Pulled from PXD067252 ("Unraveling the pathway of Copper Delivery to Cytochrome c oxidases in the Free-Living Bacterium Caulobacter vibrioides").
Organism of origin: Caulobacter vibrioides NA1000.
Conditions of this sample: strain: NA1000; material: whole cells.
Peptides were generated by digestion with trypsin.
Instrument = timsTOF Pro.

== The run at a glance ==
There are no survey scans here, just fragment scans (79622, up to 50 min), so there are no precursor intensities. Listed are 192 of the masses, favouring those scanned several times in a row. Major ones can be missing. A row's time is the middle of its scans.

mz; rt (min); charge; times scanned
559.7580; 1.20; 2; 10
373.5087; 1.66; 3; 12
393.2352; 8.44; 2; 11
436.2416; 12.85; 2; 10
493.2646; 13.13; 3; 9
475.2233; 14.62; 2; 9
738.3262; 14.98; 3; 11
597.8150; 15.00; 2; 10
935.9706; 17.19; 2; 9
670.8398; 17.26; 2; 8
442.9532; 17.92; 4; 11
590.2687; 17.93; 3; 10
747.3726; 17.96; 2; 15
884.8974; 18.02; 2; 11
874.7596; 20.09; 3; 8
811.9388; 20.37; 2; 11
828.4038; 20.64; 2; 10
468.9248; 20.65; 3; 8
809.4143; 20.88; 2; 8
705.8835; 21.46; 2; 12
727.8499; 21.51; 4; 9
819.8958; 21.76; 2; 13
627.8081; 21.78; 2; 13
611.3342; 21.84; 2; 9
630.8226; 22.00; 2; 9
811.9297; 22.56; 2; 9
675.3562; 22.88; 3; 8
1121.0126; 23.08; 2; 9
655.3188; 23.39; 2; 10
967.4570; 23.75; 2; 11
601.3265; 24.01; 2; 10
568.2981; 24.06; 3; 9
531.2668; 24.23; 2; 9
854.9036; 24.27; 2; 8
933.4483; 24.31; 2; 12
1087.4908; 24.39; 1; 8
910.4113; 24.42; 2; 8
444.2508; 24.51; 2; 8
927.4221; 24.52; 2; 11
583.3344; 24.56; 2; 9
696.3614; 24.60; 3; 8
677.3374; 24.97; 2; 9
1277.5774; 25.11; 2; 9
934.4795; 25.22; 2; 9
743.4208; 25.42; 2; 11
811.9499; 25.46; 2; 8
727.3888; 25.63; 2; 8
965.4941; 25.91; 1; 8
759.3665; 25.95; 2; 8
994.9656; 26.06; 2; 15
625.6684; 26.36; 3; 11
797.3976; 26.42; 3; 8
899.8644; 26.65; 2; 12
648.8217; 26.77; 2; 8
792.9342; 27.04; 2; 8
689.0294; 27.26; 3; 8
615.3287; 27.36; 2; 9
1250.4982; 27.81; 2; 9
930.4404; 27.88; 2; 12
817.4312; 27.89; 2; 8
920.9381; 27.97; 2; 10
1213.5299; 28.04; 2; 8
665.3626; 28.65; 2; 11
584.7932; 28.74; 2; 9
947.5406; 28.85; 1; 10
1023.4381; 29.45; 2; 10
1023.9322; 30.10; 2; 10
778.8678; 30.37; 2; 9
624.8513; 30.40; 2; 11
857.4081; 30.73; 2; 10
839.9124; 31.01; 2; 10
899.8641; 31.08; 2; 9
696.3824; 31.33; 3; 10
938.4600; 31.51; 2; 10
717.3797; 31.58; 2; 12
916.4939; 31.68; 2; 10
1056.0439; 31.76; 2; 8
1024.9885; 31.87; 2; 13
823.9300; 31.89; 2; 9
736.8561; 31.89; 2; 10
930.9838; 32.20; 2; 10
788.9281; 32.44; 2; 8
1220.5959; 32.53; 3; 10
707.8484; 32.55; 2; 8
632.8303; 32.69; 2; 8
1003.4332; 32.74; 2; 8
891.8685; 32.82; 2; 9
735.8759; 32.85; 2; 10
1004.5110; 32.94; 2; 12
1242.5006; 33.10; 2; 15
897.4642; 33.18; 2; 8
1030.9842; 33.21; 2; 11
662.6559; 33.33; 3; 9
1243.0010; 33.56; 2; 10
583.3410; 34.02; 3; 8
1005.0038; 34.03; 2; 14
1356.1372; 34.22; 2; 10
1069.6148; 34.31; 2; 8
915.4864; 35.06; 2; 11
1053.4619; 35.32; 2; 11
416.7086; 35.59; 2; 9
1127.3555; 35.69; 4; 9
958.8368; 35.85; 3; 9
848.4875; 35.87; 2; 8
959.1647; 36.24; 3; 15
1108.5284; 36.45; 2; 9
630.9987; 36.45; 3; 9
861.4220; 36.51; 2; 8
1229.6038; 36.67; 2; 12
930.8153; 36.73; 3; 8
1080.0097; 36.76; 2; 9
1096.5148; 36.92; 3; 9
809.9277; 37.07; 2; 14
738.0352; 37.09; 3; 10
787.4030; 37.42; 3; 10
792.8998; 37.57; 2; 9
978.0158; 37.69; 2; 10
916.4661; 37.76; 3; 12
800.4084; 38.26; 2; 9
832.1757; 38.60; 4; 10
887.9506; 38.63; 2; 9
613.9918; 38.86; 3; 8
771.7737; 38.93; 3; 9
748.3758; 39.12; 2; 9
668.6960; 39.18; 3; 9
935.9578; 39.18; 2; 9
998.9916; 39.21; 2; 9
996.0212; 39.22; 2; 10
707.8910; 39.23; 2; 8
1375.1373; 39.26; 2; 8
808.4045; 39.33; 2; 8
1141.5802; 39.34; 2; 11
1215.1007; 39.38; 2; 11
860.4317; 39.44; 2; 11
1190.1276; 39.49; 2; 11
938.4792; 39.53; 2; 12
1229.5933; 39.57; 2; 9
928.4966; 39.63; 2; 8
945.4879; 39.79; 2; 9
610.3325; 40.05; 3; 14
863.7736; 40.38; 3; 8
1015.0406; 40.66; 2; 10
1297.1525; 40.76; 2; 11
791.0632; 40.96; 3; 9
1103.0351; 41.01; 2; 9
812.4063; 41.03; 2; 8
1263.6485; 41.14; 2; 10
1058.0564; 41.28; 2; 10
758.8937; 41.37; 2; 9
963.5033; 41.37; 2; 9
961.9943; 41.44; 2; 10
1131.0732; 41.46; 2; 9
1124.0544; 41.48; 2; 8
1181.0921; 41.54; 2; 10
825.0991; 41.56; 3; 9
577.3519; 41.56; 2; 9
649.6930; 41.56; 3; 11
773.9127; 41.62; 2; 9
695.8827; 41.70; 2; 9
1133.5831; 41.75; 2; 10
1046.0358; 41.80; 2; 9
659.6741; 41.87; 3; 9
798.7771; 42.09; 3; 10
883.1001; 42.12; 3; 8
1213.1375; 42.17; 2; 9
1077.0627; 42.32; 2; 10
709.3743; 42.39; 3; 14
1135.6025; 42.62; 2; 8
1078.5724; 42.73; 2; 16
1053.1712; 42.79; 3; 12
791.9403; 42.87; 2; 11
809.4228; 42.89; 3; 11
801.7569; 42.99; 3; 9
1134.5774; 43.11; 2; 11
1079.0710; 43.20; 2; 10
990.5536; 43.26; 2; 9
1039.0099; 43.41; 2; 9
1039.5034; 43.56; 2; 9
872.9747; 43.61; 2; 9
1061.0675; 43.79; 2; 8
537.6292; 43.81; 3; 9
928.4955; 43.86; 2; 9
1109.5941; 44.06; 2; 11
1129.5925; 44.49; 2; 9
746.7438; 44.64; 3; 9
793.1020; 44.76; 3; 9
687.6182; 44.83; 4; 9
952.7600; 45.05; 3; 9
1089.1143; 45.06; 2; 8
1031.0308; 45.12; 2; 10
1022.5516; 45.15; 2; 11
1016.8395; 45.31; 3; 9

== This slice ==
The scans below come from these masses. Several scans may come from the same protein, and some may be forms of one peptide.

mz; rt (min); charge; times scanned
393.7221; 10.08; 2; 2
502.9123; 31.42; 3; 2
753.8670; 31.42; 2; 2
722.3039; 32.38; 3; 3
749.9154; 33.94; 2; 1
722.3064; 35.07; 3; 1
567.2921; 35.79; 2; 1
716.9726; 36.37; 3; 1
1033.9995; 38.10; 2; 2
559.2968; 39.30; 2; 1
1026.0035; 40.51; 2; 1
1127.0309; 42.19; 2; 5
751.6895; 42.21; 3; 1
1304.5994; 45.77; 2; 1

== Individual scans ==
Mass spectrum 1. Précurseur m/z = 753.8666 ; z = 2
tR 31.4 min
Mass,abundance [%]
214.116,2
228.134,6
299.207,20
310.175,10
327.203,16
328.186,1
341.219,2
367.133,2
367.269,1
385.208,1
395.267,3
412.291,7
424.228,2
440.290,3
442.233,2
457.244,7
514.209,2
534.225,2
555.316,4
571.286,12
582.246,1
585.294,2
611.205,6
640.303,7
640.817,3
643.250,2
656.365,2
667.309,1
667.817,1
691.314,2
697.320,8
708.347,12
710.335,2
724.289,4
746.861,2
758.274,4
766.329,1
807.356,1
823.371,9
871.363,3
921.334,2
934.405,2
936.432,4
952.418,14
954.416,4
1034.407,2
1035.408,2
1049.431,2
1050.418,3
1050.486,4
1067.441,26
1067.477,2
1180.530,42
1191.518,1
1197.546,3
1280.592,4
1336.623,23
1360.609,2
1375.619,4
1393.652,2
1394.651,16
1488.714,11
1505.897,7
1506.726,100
Rank 1: LGGVLDEDHNFYK
Conf.: almost certain
Also possible: none
Protein: Chemotaxis motA protein (motA, A0A0H3C5K4)
Assigned peaks:
214.116	int(GGV)
228.134	b3
299.207	a4
310.175	y2
327.203	b4
328.186	int(VLD)
385.208	int(GVLD)
412.291	a5
440.290	b5
457.244	y3
534.225	y8²⁺
555.316	b6
571.286	y4
582.246	y9-NH3²⁺
640.303	y10²⁺
691.314	y5-NH3
697.320	y12²⁺
708.347	y5
823.371	y6
934.405	y7-H2O
936.432	b9
952.418	y7
1049.431	y8-H2O
1050.418	y8-NH3
1050.486	b10
1067.441	y8
1180.530	y9
1197.546	b11
1336.623	y11
1360.609	b12
1375.619	y12-H2O
1393.652	y12
1506.726	prec

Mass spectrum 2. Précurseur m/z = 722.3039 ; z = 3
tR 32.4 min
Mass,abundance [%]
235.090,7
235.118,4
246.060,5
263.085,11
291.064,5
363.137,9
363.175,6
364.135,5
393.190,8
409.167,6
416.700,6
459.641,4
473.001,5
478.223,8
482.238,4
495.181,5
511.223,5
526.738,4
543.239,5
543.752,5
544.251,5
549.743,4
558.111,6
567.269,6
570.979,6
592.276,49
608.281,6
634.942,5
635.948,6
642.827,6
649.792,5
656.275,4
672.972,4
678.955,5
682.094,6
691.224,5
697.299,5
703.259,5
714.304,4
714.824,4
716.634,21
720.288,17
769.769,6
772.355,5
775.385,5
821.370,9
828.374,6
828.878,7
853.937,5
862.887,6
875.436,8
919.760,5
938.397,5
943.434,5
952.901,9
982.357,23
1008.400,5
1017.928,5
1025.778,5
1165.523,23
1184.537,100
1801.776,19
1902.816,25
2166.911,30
Rank 1: MMTM(ox)NLEDPHQVEDAMEK
Conf.: highly likely
Also possible: none
Protein: Chemotaxis motA protein (motA, A0A0H3C5K4)
Assigned peaks:
235.090	a2
263.085	b2
363.175	int(PHQ)
364.135	b3
543.752	y9²⁺
544.251	y9²⁺ 13C
592.276	y10²⁺
634.942	y16³⁺
649.792	y11²⁺
714.304	y12²⁺
716.634	prec-NH3³⁺
720.288	b6-H2O
821.370	y7
982.357	b8
1165.523	y10-H2O
1801.776	y15
1902.816	y16

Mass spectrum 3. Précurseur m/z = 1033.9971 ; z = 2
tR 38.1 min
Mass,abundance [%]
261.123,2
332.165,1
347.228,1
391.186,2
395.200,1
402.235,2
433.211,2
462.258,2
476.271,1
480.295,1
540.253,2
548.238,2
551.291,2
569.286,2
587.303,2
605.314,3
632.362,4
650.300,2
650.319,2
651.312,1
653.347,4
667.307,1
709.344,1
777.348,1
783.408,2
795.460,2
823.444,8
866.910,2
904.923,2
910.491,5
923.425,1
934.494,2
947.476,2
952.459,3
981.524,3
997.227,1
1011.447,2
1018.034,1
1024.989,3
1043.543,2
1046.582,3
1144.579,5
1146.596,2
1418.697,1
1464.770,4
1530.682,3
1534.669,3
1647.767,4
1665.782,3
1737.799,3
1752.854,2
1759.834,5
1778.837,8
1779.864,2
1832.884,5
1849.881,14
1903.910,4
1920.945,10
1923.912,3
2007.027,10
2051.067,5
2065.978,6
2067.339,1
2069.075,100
Rank 1: ALMHSLGLSAYSGETM(ox)LAAQ
Conf.: almost certain
Also possible: none
Protein: Division plane positioning ATPase MipZ (mipZ, A0A0H3CA70)
Assigned peaks:
332.165	int(M(ox)LA)
402.235	y4
433.211	int(TM(ox)LA)
540.253	b5
650.319	y6
653.347	b6
709.344	b14²⁺
795.460	a8
823.444	b8
910.491	b9
923.425	y9
981.524	b10
1024.989	prec-H2O²⁺
1144.579	b11
1647.767	b16-H2O
1665.782	b16
1778.837	b17
1849.881	b18
1920.945	b19

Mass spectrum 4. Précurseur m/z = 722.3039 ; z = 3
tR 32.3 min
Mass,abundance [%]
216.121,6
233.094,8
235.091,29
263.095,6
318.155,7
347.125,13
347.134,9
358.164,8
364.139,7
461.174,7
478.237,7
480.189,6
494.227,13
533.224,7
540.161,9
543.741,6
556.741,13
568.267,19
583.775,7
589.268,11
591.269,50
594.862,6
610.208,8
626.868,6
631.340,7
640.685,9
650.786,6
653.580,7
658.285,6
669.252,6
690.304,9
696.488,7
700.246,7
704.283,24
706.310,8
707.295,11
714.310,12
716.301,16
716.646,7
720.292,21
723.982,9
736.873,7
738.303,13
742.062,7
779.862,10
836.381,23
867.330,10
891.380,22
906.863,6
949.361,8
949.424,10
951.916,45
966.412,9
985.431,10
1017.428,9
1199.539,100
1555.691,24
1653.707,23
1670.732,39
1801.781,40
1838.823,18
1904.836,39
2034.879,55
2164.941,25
Rank 1: MMTMNLEDPHQVEDAM(ox)EK
Conf.: highly likely
Also possible: none
Protein: Chemotaxis motA protein (motA, A0A0H3C5K4)
Assigned peaks:
233.094	int(MT)
235.091	a2
358.164	int(LED)
364.139	b3
494.227	y4
591.269	y10-H2O²⁺
704.283	b6-H2O
714.310	b12²⁺
716.301	prec-H2O³⁺
720.292	y6-H2O
738.303	y6
949.361	b8-NH3
951.916	y16²⁺
985.431	y17-CH4SO²⁺
1017.428	y17²⁺
1199.539	y10
1653.707	y14-NH3
1670.732	y14
1801.781	y15
1838.823	y16-CH4SO

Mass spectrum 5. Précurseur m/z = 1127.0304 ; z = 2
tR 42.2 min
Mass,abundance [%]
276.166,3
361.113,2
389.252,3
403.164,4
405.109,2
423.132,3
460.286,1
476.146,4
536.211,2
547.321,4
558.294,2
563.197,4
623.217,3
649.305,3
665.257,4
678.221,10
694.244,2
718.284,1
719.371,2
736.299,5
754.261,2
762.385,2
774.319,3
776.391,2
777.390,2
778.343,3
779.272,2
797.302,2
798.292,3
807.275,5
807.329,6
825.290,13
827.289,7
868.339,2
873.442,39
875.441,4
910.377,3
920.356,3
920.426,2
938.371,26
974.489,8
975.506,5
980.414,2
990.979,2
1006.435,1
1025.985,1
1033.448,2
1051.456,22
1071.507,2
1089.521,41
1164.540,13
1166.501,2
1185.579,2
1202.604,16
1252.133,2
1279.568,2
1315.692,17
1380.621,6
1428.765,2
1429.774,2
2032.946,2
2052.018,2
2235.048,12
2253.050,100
Rank 1: AMAEC(cam)DFILIDTPGGDSAITR
Conf.: almost certain
Also possible: none
Protein: Division plane positioning ATPase MipZ (mipZ, A0A0H3CA70)
Assigned peaks:
276.166	y2
389.252	y3
403.164	b4
405.109	int(EC(cam)D)
423.132	int(C(cam)DF)
460.286	y4
476.146	int(AEC(cam)D)
547.321	y5
563.197	b5
678.221	b6
719.371	y7
776.391	y8
807.275	b7-H2O
825.290	b7
873.442	y9
910.377	a8
920.356	b8-H2O
938.371	b8
974.489	y10
1025.985	y19²⁺
1033.448	b9-H2O
1051.456	b9
1071.507	y11-H2O
1089.521	y11
1164.540	b10
1185.579	y12-NH3
1202.604	y12
1279.568	b11
1315.692	y13
1380.621	b12
1428.765	y14
1429.774	y14 13C
2032.946	y19-H2O
2253.050	prec

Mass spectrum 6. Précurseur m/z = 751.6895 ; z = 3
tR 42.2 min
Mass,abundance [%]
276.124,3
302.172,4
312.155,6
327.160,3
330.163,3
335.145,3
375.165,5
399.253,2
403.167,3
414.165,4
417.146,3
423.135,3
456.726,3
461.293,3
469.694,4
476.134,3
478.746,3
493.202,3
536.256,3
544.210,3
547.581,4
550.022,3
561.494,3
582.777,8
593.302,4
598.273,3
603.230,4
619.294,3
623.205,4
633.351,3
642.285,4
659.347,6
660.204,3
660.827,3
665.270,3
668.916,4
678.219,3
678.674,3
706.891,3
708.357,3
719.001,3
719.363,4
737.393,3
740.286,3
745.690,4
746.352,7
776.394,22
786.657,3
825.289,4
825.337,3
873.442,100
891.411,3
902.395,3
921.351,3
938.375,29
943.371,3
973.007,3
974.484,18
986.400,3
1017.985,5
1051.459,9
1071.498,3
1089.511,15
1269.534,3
Same neutral mass as scan 5, at another charge and at about the same time. Shared peaks include that scan's b7, b8, b9, y7, y8, y9, y10 and y11.
Rank 1: AMAEC(cam)DFILIDTPGGDSAITR
Conf.: almost certain
Also possible: none
Protein: Division plane positioning ATPase MipZ (mipZ, A0A0H3CA70)
Assigned peaks:
312.155	int(IDT-H2O)
330.163	int(IDT)
403.167	b4
423.135	int(C(cam)DF)
478.746	y10-H2O²⁺
536.256	y11-H2O²⁺
593.302	y12-NH3²⁺
660.204	b6-H2O
678.219	b6
719.363	y7
745.690	prec-H2O³⁺
776.394	y8
825.289	b7
873.442	y9
938.375	b8
974.484	y10
1051.459	b9
1071.498	y11-H2O
1089.511	y11

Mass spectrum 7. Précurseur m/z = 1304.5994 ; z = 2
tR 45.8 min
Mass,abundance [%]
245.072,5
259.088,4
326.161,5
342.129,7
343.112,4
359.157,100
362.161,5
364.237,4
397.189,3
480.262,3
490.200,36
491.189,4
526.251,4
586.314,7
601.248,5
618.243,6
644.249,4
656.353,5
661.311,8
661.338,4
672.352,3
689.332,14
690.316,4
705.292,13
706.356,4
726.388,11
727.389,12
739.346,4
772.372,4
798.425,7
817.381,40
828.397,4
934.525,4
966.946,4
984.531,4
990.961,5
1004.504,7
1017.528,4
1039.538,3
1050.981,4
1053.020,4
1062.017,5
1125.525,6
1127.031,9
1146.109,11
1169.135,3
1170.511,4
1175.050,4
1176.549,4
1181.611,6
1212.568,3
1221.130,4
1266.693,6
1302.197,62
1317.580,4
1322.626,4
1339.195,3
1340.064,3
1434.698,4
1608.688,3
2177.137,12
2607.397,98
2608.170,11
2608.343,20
Rank 1: GNVPSAYQPSFAELEEALSQMPNE
Conf.: highly likely
Also possible: none
Protein: Chemotaxis motA protein (motA, A0A0H3C5K4)
Assigned peaks:
245.072	y2-NH3
342.129	y3-NH3
359.157	y3
490.200	y4
661.338	a7
689.332	b7
705.292	y6
817.381	b8

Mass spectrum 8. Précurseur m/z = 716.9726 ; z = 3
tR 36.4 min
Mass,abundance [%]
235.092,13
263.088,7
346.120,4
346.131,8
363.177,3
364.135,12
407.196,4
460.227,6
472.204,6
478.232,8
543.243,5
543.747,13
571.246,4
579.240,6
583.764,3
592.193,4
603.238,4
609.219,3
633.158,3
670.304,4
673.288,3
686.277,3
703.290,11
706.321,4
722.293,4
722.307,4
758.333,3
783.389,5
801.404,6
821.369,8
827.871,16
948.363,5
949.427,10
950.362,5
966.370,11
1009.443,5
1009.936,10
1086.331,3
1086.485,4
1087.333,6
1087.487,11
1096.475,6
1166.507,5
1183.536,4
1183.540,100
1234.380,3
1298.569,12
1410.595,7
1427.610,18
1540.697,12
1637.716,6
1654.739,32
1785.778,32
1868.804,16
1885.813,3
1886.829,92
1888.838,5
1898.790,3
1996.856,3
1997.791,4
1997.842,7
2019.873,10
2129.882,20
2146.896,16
Relative to scan 2, this peptide measures about 15.99 Da lighter. Shared peaks include scan 2's b2, b3, y7 and y9²⁺. Shifted by that mass: that scan's b8 to 966.370, y15 to 1785.778, y16 to 1886.829.
Rank 1: MMTMNLEDPHQVEDAMEK
Conf.: almost certain
Also possible: none
Protein: Chemotaxis motA protein (motA, A0A0H3C5K4)
Assigned peaks:
235.092	a2
263.088	b2
363.177	int(PHQ)
364.135	b3
407.196	y3
460.227	y4-H2O
472.204	int(NLED)
478.232	y4
543.747	y9²⁺
583.764	y10-NH3²⁺
592.193	b5-NH3
609.219	b5
673.288	y17³⁺
722.307	b6
821.369	y7
827.871	y14²⁺
948.363	b8-H2O
949.427	y8
966.370	b8
1009.443	y17²⁺
1009.936	y17²⁺ 13C
1086.485	y9
1166.507	y10-NH3
1183.540	y10
1298.569	y11
1410.595	b12-NH3
1427.610	b12
1540.697	y13
1637.716	y14-NH3
1654.739	y14
1785.778	y15
1868.804	y16-H2O
1886.829	y16

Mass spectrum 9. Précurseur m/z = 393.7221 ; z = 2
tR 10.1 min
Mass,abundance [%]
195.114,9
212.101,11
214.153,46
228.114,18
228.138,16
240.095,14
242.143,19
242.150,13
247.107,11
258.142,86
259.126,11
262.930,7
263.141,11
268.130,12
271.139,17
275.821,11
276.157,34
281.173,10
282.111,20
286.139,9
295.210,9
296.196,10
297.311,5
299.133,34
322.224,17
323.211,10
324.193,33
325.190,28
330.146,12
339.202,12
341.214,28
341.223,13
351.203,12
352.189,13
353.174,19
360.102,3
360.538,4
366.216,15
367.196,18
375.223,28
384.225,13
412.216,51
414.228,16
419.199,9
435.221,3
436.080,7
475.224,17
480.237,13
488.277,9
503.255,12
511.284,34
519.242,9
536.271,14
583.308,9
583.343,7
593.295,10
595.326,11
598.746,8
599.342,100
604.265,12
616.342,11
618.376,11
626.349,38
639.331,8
Rank 1: no confident match

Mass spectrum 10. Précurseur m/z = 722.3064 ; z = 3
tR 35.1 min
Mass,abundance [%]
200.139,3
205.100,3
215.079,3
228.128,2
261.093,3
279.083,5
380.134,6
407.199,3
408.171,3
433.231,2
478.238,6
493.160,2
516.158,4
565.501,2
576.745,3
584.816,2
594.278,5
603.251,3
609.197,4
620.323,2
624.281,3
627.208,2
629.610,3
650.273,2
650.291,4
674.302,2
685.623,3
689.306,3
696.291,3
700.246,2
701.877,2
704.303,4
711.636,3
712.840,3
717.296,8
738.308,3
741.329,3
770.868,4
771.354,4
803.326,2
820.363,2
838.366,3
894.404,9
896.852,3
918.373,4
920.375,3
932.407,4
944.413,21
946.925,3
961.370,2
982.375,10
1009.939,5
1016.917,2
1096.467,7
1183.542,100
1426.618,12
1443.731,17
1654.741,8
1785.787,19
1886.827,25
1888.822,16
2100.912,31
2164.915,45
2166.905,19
Relative to scan 8, the neutral mass is about 16.00 Da heavier. Recurring here: scan 8's y3, y4, y10, y14, y15 and y16. Shifted by that mass: that scan's b2 to 279.083, b3 to 380.134, b6 to 738.308, b8 to 982.375.
Rank 1: M(ox)MTMNLEDPHQVEDAMEK
Conf.: about even
Also possible: MM(ox)TMNLEDPHQVEDAMEK (less likely)
Positional isomers that this scan does not fully resolve.
Protein: Chemotaxis motA protein (motA, A0A0H3C5K4)
Assigned peaks, taking the likeliest candidate:
279.083	b2
380.134	b3
407.199	y3
478.238	y4
493.160	b4-H2O
674.302	b6-CH4SO
704.303	y6-H2O
738.308	b6
770.868	y13²⁺
918.373	b8-CH4SO
932.407	y8-NH3
982.375	b8
1183.542	y10
1654.741	y14
1785.787	y15
1886.827	y16
2164.915	prec

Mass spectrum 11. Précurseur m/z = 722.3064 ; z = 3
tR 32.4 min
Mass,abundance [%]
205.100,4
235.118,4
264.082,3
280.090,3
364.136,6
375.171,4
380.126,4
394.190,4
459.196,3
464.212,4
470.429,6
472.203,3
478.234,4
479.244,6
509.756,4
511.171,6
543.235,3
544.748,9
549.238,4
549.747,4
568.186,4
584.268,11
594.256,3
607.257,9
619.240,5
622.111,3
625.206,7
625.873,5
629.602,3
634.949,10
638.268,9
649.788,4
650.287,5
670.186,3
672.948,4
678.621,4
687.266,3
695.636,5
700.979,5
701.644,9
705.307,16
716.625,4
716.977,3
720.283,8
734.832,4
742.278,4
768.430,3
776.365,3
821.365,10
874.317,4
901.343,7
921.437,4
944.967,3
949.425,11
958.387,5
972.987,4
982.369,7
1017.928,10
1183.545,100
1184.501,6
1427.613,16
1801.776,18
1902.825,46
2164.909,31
The same precursor as scan 2 and at about the same time. Recurring here: that scan's b3, b8, y7, y11²⁺, y15, y16 and y16³⁺.
Rank 1: MMTM(ox)NLEDPHQVEDAMEK
Conf.: more likely than not
Also possible: M(ox)MTMNLEDPHQVEDAMEK (less likely); MM(ox)TMNLEDPHQVEDAMEK (less likely)
Positional isomers that this scan does not fully resolve.
Protein: Chemotaxis motA protein (motA, A0A0H3C5K4)
Assigned peaks, taking the likeliest candidate:
235.118	int(PH)
364.136	b3
375.171	int(M(ox)NL)
472.203	int(NLED)
478.234	y4
511.171	b4
634.949	y16³⁺
649.788	y11²⁺
650.287	y11²⁺ 13C
705.307	y12-H2O²⁺
716.625	prec-NH3³⁺
720.283	b6-H2O
821.365	y7
949.425	y8
982.369	b8
1183.545	y10
1427.613	y12
1801.776	y15
1902.825	y16
2164.909	prec

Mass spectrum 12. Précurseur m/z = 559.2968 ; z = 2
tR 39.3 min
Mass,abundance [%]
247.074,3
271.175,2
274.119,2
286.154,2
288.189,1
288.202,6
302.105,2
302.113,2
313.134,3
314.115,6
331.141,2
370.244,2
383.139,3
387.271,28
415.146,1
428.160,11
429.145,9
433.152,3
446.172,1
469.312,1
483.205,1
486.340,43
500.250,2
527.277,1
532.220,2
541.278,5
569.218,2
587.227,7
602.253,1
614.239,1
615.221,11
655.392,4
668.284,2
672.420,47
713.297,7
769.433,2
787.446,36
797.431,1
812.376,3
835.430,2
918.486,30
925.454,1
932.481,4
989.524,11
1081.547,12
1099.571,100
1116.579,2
Rank 1: QAMDWVVLR
Conf.: almost certain
Also possible: none
Protein: Division plane positioning ATPase MipZ (mipZ, A0A0H3CA70)
Assigned peaks:
247.074	int(MD)
271.175	y2-NH3
274.119	int(DW-CO)
286.154	int(WV)
288.202	y2
302.113	int(DW)
313.134	b3-H2O
314.115	b3-NH3
331.141	b3
370.244	y3-NH3
387.271	y3
428.160	b4-H2O
429.145	b4-NH3
433.152	int(MDW)
446.172	b4
469.312	y4-NH3
486.340	y4
500.250	int(DWVV)
532.220	int(MDWV)
614.239	b5-H2O
615.221	b5-NH3
655.392	y5-NH3
672.420	y5
769.433	y6-H2O
787.446	y6
812.376	b7-H2O
918.486	y7
925.454	b8-H2O
989.524	y8

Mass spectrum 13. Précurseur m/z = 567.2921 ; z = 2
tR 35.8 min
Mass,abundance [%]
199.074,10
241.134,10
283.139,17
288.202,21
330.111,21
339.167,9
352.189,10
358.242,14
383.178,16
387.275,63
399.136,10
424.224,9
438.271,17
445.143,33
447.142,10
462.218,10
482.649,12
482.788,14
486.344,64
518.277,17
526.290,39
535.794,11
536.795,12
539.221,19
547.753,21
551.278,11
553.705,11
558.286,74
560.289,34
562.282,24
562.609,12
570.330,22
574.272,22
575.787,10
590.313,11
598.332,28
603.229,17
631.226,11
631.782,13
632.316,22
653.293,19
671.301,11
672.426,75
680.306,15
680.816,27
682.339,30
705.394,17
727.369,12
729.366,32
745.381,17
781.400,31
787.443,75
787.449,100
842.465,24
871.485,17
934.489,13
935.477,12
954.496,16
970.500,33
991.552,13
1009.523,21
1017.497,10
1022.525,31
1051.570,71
Compared with scan 12, the neutral mass is about 15.99 Da heavier. Recurring here: scan 12's y2, y3, y4, y5 and y6. Moved by the same mass: scan 12's y7 to 934.489.
Rank 1: QAM(ox)DWVVLR
Conf.: almost certain
Also possible: none
Protein: Division plane positioning ATPase MipZ (mipZ, A0A0H3CA70)
Assigned peaks:
288.202	y2
330.111	b3-NH3
387.275	y3
445.143	b4-NH3
486.344	y4
558.286	prec-H2O²⁺
631.226	b5-NH3
672.426	y5
787.449	y6
934.489	y7

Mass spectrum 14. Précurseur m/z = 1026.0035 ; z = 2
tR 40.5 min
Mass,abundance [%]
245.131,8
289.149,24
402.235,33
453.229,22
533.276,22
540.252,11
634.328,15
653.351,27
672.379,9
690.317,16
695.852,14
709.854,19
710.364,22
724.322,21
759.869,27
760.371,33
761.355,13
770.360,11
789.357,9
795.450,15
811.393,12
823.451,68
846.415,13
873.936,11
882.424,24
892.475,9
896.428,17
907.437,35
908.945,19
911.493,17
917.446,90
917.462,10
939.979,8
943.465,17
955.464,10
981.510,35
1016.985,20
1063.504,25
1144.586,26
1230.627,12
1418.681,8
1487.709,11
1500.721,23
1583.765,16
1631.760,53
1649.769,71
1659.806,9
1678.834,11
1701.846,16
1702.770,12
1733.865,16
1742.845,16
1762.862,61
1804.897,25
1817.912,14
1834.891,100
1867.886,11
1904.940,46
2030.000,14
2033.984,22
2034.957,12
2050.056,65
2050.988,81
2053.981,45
Compared with scan 3, this peptide measures about 15.99 Da lighter. Shared peaks include scan 3's b5, b6, b8, b10, b11 and y4. Moved by the same mass: scan 3's b16 to 1649.769, b17 to 1762.862, b19 to 1904.940, y6 to 634.328.
Rank 1: ALMHSLGLSAYSGETMLAAQ
Conf.: almost certain
Also possible: none
Protein: Division plane positioning ATPase MipZ (mipZ, A0A0H3CA70)
Assigned peaks:
245.131	int(LM)
289.149	y3
402.235	y4
453.229	b4
533.276	y5
540.252	b5
634.328	y6
653.351	b6
710.364	b7
759.869	b15²⁺
760.371	b15²⁺ 13C
823.451	b8
892.475	b9-H2O
917.446	b18²⁺
981.510	b10
1016.985	prec-H2O²⁺
1144.586	b11
1500.721	b15-H2O
1631.760	b16-H2O
1649.769	b16
1762.862	b17
1904.940	b19
2050.988	prec

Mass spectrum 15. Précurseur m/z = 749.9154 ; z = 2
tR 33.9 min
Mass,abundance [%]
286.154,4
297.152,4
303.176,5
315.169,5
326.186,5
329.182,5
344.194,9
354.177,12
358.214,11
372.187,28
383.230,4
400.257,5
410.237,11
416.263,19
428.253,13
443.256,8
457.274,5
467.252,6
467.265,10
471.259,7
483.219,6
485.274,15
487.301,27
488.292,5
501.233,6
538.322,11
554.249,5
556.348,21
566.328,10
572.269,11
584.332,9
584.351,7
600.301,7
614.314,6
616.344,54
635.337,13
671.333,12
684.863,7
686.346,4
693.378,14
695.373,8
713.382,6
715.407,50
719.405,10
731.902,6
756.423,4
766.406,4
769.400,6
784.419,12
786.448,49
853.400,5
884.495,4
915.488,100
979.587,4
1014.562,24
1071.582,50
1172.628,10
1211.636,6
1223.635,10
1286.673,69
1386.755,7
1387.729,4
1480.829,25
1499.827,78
Rank 1: IVGGTGVEAVEAIQR
Conf.: almost certain
Also possible: none
Protein: Response regulatory domain-containing protein (B7Z12_07060, A0A258D930)
Assigned peaks:
286.154	y2-NH3
303.176	y2
315.169	int(VGGT)
400.257	a5
410.237	b5-H2O
416.263	y3
428.253	b5
457.274	a6
467.265	b6-H2O
485.274	b6
487.301	y4
556.348	a7
566.328	b7-H2O
584.332	b7
616.344	y5
635.337	y13-NH3²⁺
684.863	y14-NH3²⁺
693.378	y14²⁺
695.373	b8-H2O
713.382	b8
715.407	y6
756.423	a9
766.406	b9-H2O
784.419	b9
786.448	y7
915.488	y8
1014.562	y9
1071.582	y10
1172.628	y11
1211.636	y12-H2O
1286.673	y13

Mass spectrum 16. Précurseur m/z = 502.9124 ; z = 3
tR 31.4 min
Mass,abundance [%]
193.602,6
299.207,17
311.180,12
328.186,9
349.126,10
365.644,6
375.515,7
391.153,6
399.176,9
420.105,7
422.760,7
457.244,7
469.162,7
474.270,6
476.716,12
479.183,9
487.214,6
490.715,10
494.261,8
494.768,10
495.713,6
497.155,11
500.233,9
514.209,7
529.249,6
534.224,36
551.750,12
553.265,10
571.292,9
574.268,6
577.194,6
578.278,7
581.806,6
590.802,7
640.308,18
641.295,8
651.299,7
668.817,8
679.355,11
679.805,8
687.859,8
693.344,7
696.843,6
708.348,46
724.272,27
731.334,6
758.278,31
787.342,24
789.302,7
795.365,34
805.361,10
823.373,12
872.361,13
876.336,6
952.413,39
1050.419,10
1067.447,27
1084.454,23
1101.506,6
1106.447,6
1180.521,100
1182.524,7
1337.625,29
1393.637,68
Same neutral mass as scan 1, at another charge and at about the same time. The peaks in common include scan 1's y5, y6, y7, y8, y8²⁺, y9, y10²⁺ and y12.
Rank 1: LGGVLDEDHNFYK
Conf.: almost certain
Also possible: none
Protein: Chemotaxis motA protein (motA, A0A0H3C5K4)
Assigned peaks:
328.186	int(VLD)
399.176	int(HNF)
457.244	y3
476.716	y7²⁺
534.224	y8²⁺
571.292	y4
640.308	y10²⁺
668.817	y11²⁺
708.348	y5
805.361	y6-H2O
823.373	y6
952.413	y7
1050.419	y8-NH3
1067.447	y8
1180.521	y9
1393.637	y12

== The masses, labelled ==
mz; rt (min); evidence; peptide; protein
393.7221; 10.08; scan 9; no label; -
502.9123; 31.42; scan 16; LGGVLDEDHNFYK; motA
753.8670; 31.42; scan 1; LGGVLDEDHNFYK; motA
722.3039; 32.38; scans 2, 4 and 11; MMTM(ox)NLEDPHQVEDAMEK; motA
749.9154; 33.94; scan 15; IVGGTGVEAVEAIQR; Response regulatory domain-containing protein (A0A258D930)
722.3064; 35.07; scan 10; M(ox)MTMNLEDPHQVEDAMEK (site uncertain); motA
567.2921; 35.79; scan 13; QAM(ox)DWVVLR; mipZ
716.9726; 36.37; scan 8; MMTMNLEDPHQVEDAMEK; motA
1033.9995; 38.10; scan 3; ALMHSLGLSAYSGETM(ox)LAAQ; mipZ
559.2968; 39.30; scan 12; QAMDWVVLR; mipZ
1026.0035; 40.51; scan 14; ALMHSLGLSAYSGETMLAAQ; mipZ
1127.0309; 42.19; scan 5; AMAEC(cam)DFILIDTPGGDSAITR; mipZ
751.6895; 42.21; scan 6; AMAEC(cam)DFILIDTPGGDSAITR; mipZ
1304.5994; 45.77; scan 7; GNVPSAYQPSFAELEEALSQMPNE; motA

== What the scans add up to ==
- Scans 1, 2, 4, 7, 8, 10, 11 and 16: 3 peptides of Chemotaxis motA protein (motA, A0A0H3C5K4). These scans cover residues 134-151, 229-241 and 265-288 of its 288 residues.
- Scans 3, 5, 6, 12, 13 and 14: 3 peptides of Division plane positioning ATPase MipZ (mipZ, A0A0H3CA70). These scans cover residues 100-120, 177-185 and 259-278 of its 278 residues.